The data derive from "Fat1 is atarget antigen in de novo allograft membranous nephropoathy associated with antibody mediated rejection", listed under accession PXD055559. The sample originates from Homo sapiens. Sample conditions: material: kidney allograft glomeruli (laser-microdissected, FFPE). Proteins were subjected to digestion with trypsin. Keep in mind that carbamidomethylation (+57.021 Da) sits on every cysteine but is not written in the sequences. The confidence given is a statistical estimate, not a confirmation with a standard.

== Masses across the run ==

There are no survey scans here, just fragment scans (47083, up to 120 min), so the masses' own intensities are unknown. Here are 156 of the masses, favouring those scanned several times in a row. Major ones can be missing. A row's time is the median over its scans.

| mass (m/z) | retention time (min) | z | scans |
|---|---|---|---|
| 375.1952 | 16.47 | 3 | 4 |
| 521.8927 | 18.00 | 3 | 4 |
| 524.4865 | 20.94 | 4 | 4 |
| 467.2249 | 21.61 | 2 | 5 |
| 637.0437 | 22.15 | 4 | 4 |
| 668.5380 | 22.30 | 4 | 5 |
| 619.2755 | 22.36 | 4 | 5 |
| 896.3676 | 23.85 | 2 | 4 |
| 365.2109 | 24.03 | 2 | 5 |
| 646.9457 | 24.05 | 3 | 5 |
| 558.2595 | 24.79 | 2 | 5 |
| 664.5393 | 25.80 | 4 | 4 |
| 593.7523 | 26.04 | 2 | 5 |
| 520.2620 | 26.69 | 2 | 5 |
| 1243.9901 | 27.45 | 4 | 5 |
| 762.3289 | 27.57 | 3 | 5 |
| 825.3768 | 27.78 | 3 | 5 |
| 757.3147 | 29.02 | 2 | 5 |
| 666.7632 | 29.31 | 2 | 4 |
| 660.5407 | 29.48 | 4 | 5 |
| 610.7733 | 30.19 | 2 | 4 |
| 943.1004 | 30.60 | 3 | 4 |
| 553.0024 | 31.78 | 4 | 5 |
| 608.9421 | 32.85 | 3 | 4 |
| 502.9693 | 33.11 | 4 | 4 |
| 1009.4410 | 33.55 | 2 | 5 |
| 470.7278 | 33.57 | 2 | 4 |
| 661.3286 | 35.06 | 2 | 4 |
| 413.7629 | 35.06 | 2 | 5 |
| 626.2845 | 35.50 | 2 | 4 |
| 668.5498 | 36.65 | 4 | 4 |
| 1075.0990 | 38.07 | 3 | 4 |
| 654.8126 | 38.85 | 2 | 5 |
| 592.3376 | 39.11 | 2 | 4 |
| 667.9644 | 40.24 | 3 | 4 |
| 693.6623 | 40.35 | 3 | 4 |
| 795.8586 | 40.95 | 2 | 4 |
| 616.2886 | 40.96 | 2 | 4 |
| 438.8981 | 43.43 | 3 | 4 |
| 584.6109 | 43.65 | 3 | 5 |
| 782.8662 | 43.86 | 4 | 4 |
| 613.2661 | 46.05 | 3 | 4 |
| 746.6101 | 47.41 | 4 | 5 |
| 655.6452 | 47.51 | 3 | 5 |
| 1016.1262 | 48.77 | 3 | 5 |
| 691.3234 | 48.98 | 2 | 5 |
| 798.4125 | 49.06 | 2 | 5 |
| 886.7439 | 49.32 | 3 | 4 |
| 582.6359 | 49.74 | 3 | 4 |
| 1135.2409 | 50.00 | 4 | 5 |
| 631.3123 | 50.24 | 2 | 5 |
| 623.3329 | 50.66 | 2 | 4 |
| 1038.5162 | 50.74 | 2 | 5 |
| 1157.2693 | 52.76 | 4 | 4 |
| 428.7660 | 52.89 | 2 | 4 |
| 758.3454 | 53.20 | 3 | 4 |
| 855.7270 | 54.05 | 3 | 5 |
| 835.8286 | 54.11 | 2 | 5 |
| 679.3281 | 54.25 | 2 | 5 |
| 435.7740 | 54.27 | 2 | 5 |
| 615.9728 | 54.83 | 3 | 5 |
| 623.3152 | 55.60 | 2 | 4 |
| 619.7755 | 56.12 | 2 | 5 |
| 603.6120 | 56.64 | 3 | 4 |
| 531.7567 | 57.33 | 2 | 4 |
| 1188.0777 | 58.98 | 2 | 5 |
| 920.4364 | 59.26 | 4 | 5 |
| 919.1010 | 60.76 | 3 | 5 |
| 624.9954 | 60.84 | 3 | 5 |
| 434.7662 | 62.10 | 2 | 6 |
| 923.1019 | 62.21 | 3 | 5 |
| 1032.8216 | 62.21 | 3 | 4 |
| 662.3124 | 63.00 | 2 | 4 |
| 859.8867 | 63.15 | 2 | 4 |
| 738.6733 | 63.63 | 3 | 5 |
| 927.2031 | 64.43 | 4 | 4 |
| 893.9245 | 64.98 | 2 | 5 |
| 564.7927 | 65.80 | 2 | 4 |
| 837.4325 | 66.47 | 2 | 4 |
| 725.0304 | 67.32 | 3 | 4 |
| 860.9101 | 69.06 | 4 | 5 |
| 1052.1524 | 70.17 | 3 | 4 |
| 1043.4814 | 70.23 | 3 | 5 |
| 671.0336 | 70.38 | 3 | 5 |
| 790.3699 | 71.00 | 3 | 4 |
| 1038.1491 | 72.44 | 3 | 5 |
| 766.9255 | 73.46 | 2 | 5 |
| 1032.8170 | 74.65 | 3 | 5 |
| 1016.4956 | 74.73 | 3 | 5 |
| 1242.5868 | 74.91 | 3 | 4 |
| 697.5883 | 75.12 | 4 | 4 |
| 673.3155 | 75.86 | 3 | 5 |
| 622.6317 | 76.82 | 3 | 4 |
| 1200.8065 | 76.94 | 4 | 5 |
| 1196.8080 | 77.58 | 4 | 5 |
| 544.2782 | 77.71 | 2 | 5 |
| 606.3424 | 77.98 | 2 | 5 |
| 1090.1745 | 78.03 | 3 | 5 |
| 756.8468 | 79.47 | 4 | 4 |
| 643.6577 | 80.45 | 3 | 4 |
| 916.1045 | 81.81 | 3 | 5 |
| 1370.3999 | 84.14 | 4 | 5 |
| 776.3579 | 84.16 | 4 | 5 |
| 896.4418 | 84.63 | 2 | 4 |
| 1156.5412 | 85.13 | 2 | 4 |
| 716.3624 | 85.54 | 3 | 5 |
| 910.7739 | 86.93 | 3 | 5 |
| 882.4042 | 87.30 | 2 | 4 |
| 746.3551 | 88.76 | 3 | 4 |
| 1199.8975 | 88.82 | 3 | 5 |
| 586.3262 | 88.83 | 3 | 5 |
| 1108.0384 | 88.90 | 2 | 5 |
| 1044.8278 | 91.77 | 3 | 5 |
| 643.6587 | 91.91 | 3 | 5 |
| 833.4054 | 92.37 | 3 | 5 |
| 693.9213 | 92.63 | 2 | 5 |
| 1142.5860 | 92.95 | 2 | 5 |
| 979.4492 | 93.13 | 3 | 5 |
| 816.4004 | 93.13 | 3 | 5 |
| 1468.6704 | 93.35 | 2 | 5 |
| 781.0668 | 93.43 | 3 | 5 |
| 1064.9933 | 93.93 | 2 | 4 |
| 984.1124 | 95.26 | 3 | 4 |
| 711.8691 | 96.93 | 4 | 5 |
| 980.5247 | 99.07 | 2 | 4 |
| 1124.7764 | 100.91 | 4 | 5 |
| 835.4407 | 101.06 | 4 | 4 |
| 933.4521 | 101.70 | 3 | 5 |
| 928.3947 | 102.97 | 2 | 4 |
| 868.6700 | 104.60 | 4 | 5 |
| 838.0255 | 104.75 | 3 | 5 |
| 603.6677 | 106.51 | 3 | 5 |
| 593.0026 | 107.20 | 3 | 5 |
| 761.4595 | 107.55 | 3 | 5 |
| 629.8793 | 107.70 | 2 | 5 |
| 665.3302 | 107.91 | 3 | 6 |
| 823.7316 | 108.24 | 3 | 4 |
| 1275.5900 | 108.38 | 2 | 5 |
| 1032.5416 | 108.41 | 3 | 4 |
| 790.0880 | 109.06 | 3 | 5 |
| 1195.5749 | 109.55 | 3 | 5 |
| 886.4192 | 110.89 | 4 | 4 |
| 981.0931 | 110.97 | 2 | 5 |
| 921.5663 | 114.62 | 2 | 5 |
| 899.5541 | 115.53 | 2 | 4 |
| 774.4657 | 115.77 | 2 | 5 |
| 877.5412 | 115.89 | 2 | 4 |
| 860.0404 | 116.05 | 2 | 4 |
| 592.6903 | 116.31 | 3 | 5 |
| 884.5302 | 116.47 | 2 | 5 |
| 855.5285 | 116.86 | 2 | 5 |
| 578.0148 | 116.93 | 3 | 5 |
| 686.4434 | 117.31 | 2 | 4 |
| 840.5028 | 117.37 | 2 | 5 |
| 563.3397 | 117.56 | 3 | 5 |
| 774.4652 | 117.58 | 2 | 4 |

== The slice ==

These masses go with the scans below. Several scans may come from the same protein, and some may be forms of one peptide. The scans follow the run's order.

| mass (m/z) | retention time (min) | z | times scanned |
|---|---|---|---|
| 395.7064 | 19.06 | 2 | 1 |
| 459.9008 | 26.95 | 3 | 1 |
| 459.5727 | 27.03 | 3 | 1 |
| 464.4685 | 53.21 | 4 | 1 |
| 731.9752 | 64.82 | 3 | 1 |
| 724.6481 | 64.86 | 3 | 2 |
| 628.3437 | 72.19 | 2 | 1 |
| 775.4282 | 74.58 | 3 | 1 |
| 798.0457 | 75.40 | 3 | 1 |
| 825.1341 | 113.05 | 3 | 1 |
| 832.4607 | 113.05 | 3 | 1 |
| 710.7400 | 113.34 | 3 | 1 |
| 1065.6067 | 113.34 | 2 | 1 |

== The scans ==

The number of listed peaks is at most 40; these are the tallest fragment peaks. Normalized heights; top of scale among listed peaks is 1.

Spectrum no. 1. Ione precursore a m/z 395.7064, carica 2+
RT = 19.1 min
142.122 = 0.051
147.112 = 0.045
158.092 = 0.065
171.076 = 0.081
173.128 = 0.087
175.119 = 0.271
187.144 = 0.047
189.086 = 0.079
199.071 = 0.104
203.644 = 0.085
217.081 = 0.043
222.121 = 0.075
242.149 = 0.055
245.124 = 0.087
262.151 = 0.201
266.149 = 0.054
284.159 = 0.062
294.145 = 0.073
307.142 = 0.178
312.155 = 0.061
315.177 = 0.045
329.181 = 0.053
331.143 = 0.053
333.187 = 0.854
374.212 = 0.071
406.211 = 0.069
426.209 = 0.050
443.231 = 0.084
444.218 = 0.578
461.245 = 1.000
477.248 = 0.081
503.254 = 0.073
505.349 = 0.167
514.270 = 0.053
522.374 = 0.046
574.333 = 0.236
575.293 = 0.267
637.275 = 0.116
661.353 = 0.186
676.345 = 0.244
ID: ESIQASR
Chance of being right: 99%
Ion assignments:
158.09	y1-NH3
175.12	y1
189.09	a2
199.07	b2-H2O
217.08	b2
222.12	y4-H2O 2+
242.15	internal IQ
245.12	y2-NH3
262.15	y2
312.16	b3-H2O
315.18	y3-H2O
329.18	internal SIQ
333.19	y3
443.23	y4-H2O
444.22	y4-NH3
461.25	y4
574.33	y5
661.35	y6

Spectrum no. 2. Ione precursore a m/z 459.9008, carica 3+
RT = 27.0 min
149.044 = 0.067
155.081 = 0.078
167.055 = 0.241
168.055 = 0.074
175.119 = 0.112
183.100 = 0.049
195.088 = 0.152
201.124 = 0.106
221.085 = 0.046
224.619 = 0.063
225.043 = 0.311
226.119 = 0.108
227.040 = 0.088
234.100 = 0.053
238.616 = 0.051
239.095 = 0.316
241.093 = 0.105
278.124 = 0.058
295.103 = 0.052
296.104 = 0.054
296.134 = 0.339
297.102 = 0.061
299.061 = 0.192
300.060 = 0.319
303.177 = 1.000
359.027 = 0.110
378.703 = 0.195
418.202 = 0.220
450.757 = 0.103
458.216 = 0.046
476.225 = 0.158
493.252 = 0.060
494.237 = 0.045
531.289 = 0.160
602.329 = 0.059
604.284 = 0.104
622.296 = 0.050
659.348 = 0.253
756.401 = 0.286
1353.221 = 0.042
ID: GHTPTQPGALN[Deamidated]QR
Chance of being right: 98%
Ion assignments:
155.08	internal PG
175.12	y1
195.09	b2
226.12	internal QP
238.62	b5-H2O 2+
278.12	b3-H2O
296.13	b3
303.18	y2
378.70	y7 2+
418.20	y3
476.23	b5-H2O
493.25	y9 2+
494.24	b5
531.29	y4
602.33	y5
604.28	b6-H2O
622.30	b6
659.35	y6
756.40	y7

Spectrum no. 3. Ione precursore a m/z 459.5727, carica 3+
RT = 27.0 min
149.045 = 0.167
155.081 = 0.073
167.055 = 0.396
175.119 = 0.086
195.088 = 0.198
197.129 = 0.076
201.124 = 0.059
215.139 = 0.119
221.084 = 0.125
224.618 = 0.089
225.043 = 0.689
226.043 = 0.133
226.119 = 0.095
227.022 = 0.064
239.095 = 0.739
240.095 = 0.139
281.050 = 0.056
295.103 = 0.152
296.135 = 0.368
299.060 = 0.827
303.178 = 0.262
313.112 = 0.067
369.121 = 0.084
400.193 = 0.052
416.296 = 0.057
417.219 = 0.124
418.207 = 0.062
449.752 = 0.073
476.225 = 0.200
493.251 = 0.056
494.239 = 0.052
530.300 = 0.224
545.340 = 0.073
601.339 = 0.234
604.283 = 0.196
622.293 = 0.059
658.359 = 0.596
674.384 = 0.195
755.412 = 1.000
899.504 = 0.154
Relative to scan 2, this peptide measures about 0.98 Da lighter. The peaks in common include that scan's b2, b3, b5, b6, y1 and y2. Moved by the same mass: that scan's y3 to 417.22, y4 to 530.30, y5 to 601.34, y6 to 658.36, y7 to 755.41.
ID: GHTPTQPGALNQR
Chance of being right: 99%
Ion assignments:
155.08	internal PG
175.12	y1
195.09	b2
226.12	internal QP
296.14	b3
303.18	y2
400.19	y3-NH3
417.22	y3
476.23	b5-H2O
494.24	b5
530.30	y4
601.34	y5
604.28	b6-H2O
622.29	b6
658.36	y6
755.41	y7

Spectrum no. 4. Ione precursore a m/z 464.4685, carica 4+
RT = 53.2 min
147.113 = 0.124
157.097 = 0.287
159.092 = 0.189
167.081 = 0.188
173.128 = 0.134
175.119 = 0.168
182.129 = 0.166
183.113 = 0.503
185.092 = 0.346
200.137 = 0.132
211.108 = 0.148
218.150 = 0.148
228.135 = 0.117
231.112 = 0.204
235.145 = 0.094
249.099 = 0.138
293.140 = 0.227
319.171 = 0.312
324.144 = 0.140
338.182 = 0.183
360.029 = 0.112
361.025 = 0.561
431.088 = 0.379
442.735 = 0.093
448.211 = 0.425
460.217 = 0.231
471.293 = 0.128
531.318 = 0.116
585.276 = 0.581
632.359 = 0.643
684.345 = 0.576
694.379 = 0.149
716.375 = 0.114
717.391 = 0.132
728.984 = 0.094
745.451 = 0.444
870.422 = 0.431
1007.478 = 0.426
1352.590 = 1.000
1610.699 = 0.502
ID: QVQFSEEHWVHESGR
Chance of being right: 99%
Ion assignments:
159.09	immonium W
175.12	y1
200.14	a2
211.11	b2-NH3
228.14	b2
293.14	y5 2+
319.17	y3
324.14	internal HW
338.18	b3-H2O
448.21	y4
460.22	precursor-NH3 4+
585.28	y5
684.35	y6
870.42	y7
1007.48	y8
1352.59	y11
1610.70	y13-NH3

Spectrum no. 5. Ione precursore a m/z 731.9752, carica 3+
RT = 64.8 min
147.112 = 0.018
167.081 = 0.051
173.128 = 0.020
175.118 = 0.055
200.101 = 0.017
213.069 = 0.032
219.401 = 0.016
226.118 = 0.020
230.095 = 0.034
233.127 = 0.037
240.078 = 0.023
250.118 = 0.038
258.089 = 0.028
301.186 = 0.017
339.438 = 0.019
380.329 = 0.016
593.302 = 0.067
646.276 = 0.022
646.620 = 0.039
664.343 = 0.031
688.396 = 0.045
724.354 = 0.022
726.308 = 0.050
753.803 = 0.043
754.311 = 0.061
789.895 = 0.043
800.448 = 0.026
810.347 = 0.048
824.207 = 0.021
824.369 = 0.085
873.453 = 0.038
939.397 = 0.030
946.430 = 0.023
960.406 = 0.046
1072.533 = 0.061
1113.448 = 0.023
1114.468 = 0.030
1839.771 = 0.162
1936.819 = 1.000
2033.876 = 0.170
ID: CPPGYIGLSCQDCAPGYTR with a sodium ion in place of a proton (+21.982 Da) (unlocalised)
Chance of being right: 90%
Ion assignments:
175.12	y1
226.12	internal APG
230.10	a2
240.08	b2-H2O
258.09	b2
593.30	y5
646.28	y17 3+
664.34	y6
753.80	y13 2+
754.31	y13 2+ isotope
810.35	y14 2+
824.37	y7
960.41	y17-NH3 2+
1839.77	y16
1936.82	y17
2033.88	y18

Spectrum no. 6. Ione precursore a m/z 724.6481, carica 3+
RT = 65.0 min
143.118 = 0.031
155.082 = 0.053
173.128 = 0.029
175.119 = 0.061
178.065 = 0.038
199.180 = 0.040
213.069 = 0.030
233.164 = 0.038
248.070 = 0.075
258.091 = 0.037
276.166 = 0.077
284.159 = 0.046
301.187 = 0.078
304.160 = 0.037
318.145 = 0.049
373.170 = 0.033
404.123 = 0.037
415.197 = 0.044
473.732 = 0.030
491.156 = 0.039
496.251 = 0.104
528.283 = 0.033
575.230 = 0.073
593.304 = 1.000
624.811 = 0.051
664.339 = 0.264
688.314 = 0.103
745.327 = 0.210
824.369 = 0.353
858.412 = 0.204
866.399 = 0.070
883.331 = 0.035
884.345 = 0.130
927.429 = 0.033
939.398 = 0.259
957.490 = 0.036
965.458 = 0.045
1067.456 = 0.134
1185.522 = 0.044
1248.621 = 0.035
Compared with scan 5, the neutral mass is about 21.98 Da lighter. The peaks in common include that scan's b2, y1, y5, y6 and y7.
ID: CPPGYIGLSCQDCAPGYTR
Chance of being right: 99%
Ion assignments:
155.08	internal PG
175.12	y1
248.07	internal SC
258.09	b2
276.17	y2
318.15	internal PGY
404.12	internal CQD
415.20	internal PPGY
491.16	internal SCQD
496.25	y4
528.28	internal PPGYI
575.23	b5
593.30	y5
664.34	y6
688.31	b6
745.33	b7
824.37	y7
858.41	b8
927.43	b9-H2O
939.40	y8
1067.46	y9

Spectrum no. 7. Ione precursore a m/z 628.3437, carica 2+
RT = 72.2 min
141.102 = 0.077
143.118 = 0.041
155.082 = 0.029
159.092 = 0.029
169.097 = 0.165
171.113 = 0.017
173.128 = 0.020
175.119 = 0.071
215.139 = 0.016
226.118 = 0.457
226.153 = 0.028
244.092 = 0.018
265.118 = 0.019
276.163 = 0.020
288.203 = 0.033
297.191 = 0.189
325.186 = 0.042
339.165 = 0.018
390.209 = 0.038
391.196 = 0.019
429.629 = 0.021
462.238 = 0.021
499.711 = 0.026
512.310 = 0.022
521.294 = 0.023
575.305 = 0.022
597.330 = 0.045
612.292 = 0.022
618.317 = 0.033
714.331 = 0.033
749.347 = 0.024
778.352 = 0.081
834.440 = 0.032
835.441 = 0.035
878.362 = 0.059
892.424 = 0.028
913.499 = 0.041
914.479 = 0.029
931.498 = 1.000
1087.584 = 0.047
ID: [Delta:H(2)C(2)]-AAGVPSATITWR
Chance of being right: 90%
Ion assignments:
141.10	a2
159.09	immonium W
169.10	b2
175.12	y1
215.14	internal TI
226.12	b3
297.19	a4
325.19	b4
834.44	y7
835.44	y7 isotope
914.48	y8-NH3
931.50	y8
1087.58	y10

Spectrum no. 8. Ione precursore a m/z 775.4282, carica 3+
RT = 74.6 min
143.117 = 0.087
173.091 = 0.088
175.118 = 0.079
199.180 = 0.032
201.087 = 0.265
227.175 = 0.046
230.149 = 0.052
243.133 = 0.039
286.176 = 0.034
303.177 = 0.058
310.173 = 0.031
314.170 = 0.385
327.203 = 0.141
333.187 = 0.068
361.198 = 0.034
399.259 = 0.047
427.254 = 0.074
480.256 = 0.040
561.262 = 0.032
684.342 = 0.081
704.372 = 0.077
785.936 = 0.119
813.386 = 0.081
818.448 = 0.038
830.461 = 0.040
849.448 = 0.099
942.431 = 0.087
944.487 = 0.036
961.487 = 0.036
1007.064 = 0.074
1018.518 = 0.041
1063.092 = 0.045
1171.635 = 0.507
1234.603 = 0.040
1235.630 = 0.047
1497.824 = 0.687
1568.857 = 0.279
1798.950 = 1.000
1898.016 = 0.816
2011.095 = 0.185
ID: AELLVTEAPSK[Methyl]PITVTVEEQR
Chance of being right: 85%
Ion assignments:
173.09	a2
175.12	y1
199.18	internal LL-CO
201.09	b2
227.18	internal LL
230.15	internal SK[Methyl]
243.13	internal EL
286.18	a3
303.18	y2
314.17	b3
327.20	internal PSK[Methyl]
399.26	a4
427.25	b4
561.26	y4
849.45	y15 2+
961.49	y8
1171.64	y10
1497.82	y13
1568.86	y14
1798.95	y16
1898.02	y17
2011.10	y18

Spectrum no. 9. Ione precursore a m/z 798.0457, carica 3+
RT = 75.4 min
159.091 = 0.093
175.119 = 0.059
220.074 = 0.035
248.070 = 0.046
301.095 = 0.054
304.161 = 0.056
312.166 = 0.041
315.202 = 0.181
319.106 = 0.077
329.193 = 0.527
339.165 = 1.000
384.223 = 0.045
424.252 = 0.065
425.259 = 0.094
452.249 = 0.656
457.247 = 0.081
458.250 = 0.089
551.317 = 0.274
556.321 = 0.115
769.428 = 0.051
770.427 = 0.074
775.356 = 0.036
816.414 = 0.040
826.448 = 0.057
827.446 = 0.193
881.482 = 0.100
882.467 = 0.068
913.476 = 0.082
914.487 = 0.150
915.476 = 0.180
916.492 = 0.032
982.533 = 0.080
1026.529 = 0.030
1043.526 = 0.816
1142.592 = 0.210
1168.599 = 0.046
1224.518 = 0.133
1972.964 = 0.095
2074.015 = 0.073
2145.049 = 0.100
ID: CSATGSPTPTLEWTGGPGGQLPAK + a sodium ion in place of a proton (+21.982 Da) (site open)
Chance of being right: 40%
Ion assignments:
159.09	immonium W
220.07	a2
248.07	b2
301.10	b3-H2O
315.20	y3
319.11	b3
384.22	y8 2+
881.48	y10
982.53	y11
1168.60	y12
1224.52	b12
1972.96	y20
2074.02	y21
2145.05	y22

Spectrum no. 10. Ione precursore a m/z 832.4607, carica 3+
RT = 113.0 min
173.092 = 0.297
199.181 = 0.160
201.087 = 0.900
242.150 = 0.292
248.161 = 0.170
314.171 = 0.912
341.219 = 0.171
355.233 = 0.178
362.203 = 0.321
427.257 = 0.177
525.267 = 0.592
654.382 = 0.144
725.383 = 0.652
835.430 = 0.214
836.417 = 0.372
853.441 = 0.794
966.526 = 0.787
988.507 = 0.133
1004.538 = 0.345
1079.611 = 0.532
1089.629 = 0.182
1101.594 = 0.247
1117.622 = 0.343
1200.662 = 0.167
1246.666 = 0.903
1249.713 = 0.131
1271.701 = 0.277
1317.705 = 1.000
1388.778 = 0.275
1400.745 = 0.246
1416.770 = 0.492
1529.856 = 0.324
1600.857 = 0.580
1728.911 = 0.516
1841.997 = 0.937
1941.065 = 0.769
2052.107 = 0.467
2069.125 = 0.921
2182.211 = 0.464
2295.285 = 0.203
ID: AELLQVLQSLEAVLIQTVYNTK and a sodium ion in place of a proton (+21.982 Da), position not fixed by the fragments
Chance of being right: 90%
Ion assignments:
173.09	a2
201.09	b2
242.15	internal LQ
248.16	y2
314.17	b3
341.22	internal LQV
355.23	internal LLQ
362.20	y3
427.26	b4
525.27	y4
654.38	b6
725.38	y6
835.43	y7-H2O
836.42	y7-NH3
853.44	y7
966.53	y8
1079.61	y9
1246.67	b11
1249.71	y11
1317.71	b12
1388.78	a13
1400.75	y12
1416.77	b13
1529.86	b14
1600.86	y14
1728.91	y15
1842.00	y16
1941.07	y17
2052.11	y18-NH3
2069.13	y18
2182.21	y19
2295.29	y20

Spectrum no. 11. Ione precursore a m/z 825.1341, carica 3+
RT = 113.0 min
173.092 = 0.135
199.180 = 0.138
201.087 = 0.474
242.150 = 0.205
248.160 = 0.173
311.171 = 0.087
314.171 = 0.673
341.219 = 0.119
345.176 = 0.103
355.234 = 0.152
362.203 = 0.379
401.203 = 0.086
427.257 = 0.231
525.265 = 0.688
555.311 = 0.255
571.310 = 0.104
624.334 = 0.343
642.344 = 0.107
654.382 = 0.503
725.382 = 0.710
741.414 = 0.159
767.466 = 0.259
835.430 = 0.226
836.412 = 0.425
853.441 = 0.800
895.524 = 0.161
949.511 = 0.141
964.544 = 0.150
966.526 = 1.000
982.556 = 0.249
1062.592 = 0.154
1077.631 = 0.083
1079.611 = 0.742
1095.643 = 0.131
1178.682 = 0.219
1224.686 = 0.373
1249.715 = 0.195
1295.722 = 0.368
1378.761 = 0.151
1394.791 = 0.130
Against scan 10, the neutral mass is about 21.98 Da lighter. Recurring here: that scan's y2, y3, y4, y6, y7, y8, y9 and y11. Moved by the same mass: scan 10's b11 to 1224.69, b12 to 1295.72, b13 to 1394.79, y12 to 1378.76.
ID: AELLQVLQSLEAVLIQTVYNTK
Chance of being right: 99%
Ion assignments:
173.09	a2
201.09	b2
242.15	internal LQ
248.16	y2
314.17	b3
341.22	internal LQV
345.18	y3-NH3
355.23	internal LLQ
362.20	y3
401.20	internal SLEA
427.26	b4
525.27	y4
555.31	b5
624.33	y5
654.38	b6
725.38	y6
767.47	b7
835.43	y7-H2O
836.41	y7-NH3
853.44	y7
895.52	b8
964.54	b9-H2O
966.53	y8
982.56	b9
1062.59	y9-NH3
1077.63	b10-H2O
1079.61	y9
1095.64	b10
1178.68	y10
1224.69	b11
1249.72	y11
1295.72	b12
1378.76	y12
1394.79	b13

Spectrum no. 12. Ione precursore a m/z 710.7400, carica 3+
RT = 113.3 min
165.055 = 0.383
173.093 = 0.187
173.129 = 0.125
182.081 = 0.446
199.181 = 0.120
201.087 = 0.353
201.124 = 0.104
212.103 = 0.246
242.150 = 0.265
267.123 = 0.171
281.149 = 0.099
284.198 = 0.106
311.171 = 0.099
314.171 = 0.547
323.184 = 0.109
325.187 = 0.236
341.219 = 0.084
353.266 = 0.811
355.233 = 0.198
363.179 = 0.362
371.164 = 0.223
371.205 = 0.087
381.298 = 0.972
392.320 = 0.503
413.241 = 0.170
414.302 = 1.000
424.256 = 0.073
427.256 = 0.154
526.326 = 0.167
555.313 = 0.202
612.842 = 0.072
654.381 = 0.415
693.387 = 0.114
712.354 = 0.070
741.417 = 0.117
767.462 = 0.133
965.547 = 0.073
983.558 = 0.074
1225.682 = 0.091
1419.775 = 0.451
Against scan 11, the neutral mass is about 343.18 Da lighter. The peaks in common include that scan's b2, b3, b4, b5, b6 and b7. Shifted by that mass: scan 11's y4 to 182.08 (y1 here), y5 to 281.15 (y2 here).
ID: AELLQVLQSLEAVLIQTVY
Chance of being right: 90%
Ion assignments:
173.09	a2
182.08	y1
201.09	b2
281.15	y2
284.20	internal AVL
314.17	b3
341.22	internal LQV
355.23	internal LLQ
413.24	internal LEAV
427.26	b4
555.31	b5
654.38	b6
767.46	b7

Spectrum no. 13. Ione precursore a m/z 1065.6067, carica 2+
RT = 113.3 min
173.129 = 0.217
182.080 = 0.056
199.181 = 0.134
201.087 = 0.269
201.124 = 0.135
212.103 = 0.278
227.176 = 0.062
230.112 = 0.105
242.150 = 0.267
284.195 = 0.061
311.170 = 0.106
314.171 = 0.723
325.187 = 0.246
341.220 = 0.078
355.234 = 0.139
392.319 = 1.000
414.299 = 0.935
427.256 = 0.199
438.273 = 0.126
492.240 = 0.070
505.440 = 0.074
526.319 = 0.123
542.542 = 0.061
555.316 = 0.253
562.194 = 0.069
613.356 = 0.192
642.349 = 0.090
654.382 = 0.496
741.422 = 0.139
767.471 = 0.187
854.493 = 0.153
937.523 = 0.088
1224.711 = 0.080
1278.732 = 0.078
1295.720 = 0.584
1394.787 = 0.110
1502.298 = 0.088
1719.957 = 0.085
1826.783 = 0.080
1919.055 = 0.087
The same neutral mass as scan 12, at another charge and at about the same time. Recurring here: scan 12's b2, b3, b4, b5, b6, b7 and y1.
ID: AELLQVLQSLEAVLIQTVY
Chance of being right: 99%
Ion assignments:
182.08	y1
201.09	b2
284.20	internal AVL
314.17	b3
341.22	internal LQV
355.23	internal LLQ
427.26	b4
492.24	y4-H2O
555.32	b5
654.38	b6
767.47	b7
1295.72	b12
1394.79	b13

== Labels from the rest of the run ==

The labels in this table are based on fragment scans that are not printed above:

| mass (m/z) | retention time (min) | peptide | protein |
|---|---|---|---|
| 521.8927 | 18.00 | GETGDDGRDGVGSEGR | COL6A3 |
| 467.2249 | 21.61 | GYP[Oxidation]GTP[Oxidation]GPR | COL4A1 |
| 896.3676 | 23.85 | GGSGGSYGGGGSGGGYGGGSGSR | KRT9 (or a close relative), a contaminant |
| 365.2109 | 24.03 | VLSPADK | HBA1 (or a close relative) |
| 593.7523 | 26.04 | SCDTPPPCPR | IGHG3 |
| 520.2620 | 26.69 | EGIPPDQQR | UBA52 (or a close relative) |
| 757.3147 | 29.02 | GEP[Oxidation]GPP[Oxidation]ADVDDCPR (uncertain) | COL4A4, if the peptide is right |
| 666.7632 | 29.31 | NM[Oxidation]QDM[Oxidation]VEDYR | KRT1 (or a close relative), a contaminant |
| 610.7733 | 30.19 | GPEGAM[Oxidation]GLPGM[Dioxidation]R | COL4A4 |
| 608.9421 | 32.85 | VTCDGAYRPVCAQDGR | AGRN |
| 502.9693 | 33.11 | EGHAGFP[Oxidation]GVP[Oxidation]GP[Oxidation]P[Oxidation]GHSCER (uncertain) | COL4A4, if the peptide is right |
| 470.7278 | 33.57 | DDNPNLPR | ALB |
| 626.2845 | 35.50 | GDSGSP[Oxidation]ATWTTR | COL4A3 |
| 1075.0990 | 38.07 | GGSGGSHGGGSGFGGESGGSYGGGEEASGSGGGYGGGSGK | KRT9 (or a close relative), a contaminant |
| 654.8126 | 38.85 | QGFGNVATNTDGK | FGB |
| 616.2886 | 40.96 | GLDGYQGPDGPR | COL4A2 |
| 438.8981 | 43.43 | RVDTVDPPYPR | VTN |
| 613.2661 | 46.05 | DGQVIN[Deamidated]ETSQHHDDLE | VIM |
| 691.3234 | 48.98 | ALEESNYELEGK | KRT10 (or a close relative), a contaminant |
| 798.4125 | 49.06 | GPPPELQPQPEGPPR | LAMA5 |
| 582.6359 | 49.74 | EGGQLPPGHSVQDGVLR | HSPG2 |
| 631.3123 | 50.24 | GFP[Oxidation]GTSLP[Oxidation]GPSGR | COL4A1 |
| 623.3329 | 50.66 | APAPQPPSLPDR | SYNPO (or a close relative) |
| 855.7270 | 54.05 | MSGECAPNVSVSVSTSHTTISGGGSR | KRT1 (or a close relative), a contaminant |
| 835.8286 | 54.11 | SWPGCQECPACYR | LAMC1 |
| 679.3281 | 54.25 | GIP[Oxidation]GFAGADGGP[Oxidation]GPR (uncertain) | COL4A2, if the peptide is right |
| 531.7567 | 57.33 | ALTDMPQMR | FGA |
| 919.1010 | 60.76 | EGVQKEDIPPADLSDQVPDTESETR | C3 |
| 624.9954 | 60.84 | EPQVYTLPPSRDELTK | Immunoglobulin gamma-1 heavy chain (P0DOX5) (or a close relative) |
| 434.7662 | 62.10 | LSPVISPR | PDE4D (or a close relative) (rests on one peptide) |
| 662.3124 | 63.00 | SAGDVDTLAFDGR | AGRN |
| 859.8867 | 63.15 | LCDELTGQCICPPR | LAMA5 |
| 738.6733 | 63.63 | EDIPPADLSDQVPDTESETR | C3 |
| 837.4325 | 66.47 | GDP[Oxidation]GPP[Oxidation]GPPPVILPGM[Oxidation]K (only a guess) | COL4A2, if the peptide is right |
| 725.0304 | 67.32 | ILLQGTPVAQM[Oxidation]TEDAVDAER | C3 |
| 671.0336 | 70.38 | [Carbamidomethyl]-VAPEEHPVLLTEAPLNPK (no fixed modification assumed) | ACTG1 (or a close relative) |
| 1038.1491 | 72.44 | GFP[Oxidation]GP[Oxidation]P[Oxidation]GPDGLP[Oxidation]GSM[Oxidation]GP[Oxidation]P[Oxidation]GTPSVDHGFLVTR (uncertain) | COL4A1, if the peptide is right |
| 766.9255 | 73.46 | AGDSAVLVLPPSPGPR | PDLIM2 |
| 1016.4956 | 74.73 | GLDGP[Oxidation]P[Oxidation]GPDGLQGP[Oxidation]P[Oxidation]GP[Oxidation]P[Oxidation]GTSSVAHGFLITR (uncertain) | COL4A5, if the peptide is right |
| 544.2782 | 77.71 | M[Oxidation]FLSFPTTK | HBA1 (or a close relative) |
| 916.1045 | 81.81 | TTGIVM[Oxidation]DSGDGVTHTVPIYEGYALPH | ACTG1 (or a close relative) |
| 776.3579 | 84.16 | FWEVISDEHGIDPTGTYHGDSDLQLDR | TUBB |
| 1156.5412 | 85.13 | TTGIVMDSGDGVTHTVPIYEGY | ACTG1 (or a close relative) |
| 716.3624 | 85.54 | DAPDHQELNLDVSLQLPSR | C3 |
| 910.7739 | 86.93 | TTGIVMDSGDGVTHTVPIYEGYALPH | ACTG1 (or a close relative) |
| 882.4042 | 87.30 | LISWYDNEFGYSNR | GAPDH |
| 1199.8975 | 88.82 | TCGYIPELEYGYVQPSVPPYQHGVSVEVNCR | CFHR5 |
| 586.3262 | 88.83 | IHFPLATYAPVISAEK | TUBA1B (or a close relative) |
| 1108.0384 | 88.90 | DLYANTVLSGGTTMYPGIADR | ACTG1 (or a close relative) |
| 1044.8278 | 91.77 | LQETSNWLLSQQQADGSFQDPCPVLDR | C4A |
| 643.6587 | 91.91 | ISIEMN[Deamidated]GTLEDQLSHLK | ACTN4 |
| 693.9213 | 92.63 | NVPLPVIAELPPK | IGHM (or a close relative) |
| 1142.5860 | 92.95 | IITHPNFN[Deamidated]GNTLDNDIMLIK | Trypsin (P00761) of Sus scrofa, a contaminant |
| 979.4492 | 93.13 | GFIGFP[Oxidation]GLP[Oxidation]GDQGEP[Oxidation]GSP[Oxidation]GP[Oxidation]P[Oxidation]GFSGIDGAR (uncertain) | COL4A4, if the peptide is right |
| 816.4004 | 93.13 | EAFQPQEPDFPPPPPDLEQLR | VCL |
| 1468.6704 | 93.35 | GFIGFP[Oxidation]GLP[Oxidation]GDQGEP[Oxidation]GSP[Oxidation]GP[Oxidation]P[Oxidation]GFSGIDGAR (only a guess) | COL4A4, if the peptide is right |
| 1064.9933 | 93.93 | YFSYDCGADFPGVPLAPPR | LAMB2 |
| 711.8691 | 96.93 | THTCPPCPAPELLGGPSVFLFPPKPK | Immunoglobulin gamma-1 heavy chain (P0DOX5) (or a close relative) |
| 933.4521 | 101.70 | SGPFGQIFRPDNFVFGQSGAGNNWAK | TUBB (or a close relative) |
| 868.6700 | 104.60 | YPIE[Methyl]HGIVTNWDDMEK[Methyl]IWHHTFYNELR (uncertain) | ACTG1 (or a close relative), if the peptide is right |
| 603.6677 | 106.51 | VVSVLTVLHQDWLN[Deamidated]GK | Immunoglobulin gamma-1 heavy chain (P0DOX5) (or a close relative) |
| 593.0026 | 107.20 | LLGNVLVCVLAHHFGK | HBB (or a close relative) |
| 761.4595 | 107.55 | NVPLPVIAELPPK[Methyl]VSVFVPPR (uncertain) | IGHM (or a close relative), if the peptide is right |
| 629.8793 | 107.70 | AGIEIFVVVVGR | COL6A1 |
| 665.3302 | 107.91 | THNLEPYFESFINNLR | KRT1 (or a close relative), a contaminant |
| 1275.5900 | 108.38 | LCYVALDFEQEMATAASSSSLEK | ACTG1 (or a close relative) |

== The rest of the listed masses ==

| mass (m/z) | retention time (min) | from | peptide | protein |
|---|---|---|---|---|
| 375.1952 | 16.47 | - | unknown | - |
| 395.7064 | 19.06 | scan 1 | ESIQASR | HSPG2 (or a close relative) |
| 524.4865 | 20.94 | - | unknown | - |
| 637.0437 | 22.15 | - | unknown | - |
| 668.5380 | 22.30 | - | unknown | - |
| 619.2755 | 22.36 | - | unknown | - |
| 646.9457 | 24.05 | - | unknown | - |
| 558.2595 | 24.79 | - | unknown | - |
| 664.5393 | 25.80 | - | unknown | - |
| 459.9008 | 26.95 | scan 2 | GHTPTQPGALN[Deamidated]QR | HSPG2 |
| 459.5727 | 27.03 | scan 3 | GHTPTQPGALNQR | HSPG2 |
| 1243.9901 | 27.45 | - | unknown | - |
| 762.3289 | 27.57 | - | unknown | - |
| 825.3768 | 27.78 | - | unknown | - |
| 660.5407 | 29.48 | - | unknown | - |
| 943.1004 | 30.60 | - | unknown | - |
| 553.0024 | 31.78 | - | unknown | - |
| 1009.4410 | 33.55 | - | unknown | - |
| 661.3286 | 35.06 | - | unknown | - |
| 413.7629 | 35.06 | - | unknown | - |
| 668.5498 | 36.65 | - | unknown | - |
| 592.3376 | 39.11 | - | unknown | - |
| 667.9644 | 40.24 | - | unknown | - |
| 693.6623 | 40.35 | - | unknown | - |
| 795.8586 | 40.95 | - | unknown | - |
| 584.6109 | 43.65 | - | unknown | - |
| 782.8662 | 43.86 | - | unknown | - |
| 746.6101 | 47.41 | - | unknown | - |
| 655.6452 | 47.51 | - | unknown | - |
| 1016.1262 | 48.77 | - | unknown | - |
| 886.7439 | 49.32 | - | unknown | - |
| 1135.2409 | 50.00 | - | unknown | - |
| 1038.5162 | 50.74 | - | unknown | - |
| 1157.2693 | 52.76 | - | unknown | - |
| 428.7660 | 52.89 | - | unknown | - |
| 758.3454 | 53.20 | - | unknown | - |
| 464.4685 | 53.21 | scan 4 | QVQFSEEHWVHESGR | HSPG2 |
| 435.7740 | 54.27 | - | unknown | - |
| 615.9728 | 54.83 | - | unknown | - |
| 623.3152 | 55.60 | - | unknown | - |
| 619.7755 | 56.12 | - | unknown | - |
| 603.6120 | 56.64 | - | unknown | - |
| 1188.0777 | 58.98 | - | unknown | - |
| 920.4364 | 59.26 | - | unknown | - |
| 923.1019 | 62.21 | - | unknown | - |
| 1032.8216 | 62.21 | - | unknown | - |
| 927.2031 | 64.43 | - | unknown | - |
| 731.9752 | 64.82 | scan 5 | CPPGYIGLSCQDCAPGYTR plus a sodium ion in place of a proton (+21.982 Da), site not determined | HSPG2 |
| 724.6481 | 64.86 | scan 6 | CPPGYIGLSCQDCAPGYTR | HSPG2 |
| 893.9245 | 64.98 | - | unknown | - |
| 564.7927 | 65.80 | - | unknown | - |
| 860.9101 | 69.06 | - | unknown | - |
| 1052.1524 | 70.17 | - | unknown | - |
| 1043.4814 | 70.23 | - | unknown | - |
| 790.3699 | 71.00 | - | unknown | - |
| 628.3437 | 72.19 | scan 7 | [Delta:H(2)C(2)]-AAGVPSATITWR | HSPG2 |
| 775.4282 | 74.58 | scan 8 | AELLVTEAPSK[Methyl]PITVTVEEQR | HSPG2 |
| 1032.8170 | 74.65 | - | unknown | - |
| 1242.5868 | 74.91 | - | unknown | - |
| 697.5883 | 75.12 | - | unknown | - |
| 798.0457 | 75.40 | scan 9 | CSATGSPTPTLEWTGGPGGQLPAK with a sodium ion in place of a proton (+21.982 Da); the site is not settled (only a guess) | HSPG2, if the peptide is right |
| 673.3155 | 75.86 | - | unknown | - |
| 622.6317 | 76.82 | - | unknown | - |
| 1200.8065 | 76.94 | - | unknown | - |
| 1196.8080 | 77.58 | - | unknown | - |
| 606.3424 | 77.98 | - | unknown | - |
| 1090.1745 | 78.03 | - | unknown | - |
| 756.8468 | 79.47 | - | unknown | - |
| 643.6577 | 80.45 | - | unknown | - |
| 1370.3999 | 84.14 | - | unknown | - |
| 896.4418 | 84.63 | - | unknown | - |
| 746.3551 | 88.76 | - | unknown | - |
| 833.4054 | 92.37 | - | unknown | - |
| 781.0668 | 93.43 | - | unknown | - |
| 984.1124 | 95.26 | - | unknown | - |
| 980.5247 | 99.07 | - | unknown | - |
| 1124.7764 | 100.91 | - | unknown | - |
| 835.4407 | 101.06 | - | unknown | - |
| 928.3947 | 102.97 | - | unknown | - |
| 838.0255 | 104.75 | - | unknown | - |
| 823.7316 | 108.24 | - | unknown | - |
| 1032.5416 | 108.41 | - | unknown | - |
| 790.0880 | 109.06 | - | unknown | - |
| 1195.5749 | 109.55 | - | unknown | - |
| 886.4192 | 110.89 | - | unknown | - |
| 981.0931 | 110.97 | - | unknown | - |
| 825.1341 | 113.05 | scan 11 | AELLQVLQSLEAVLIQTVYNTK | HSPG2 |
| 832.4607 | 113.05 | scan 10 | AELLQVLQSLEAVLIQTVYNTK with a sodium ion in place of a proton (+21.982 Da) (unlocalised) | HSPG2 |
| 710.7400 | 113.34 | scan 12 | AELLQVLQSLEAVLIQTVY | HSPG2 |
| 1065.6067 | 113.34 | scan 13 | AELLQVLQSLEAVLIQTVY | HSPG2 |
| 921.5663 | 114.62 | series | probably a PEG-type polymer or detergent, one of a series 44.026 Da apart in neutral mass | - |
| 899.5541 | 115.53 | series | probably a PEG-type polymer or detergent, one of a series 44.026 Da apart in neutral mass | - |
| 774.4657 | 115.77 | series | probably a PEG-type polymer or detergent, one of a series 44.026 Da apart in neutral mass | - |
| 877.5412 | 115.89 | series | probably a PEG-type polymer or detergent, one of a series 44.026 Da apart in neutral mass | - |
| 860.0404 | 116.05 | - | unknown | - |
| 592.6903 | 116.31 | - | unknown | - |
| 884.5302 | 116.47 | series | probably a PEG-type polymer or detergent, one of a series 44.026 Da apart in neutral mass | - |
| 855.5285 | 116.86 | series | probably a PEG-type polymer or detergent, one of a series 44.026 Da apart in neutral mass | - |
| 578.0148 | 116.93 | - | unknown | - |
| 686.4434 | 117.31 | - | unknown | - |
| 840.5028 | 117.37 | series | probably a PEG-type polymer or detergent, one of a series 44.026 Da apart in neutral mass | - |
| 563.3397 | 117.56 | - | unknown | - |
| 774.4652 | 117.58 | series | probably a PEG-type polymer or detergent, one of a series 44.026 Da apart in neutral mass | - |

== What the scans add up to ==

- Scans 1, 2, 3, 4, 5, 6, 7, 8, 10, 11, 12 and 13: 8 peptides of Basement membrane-specific heparan sulfate proteoglycan core protein (HSPG2, P98160). These scans cover residues 414-420, 648-675, 680-701, 1532-1550, 1759-1779 and 1979-1990 of its 4391 residues. 1 of the peptides could also come from a close relative. Scan 9 may belong here too.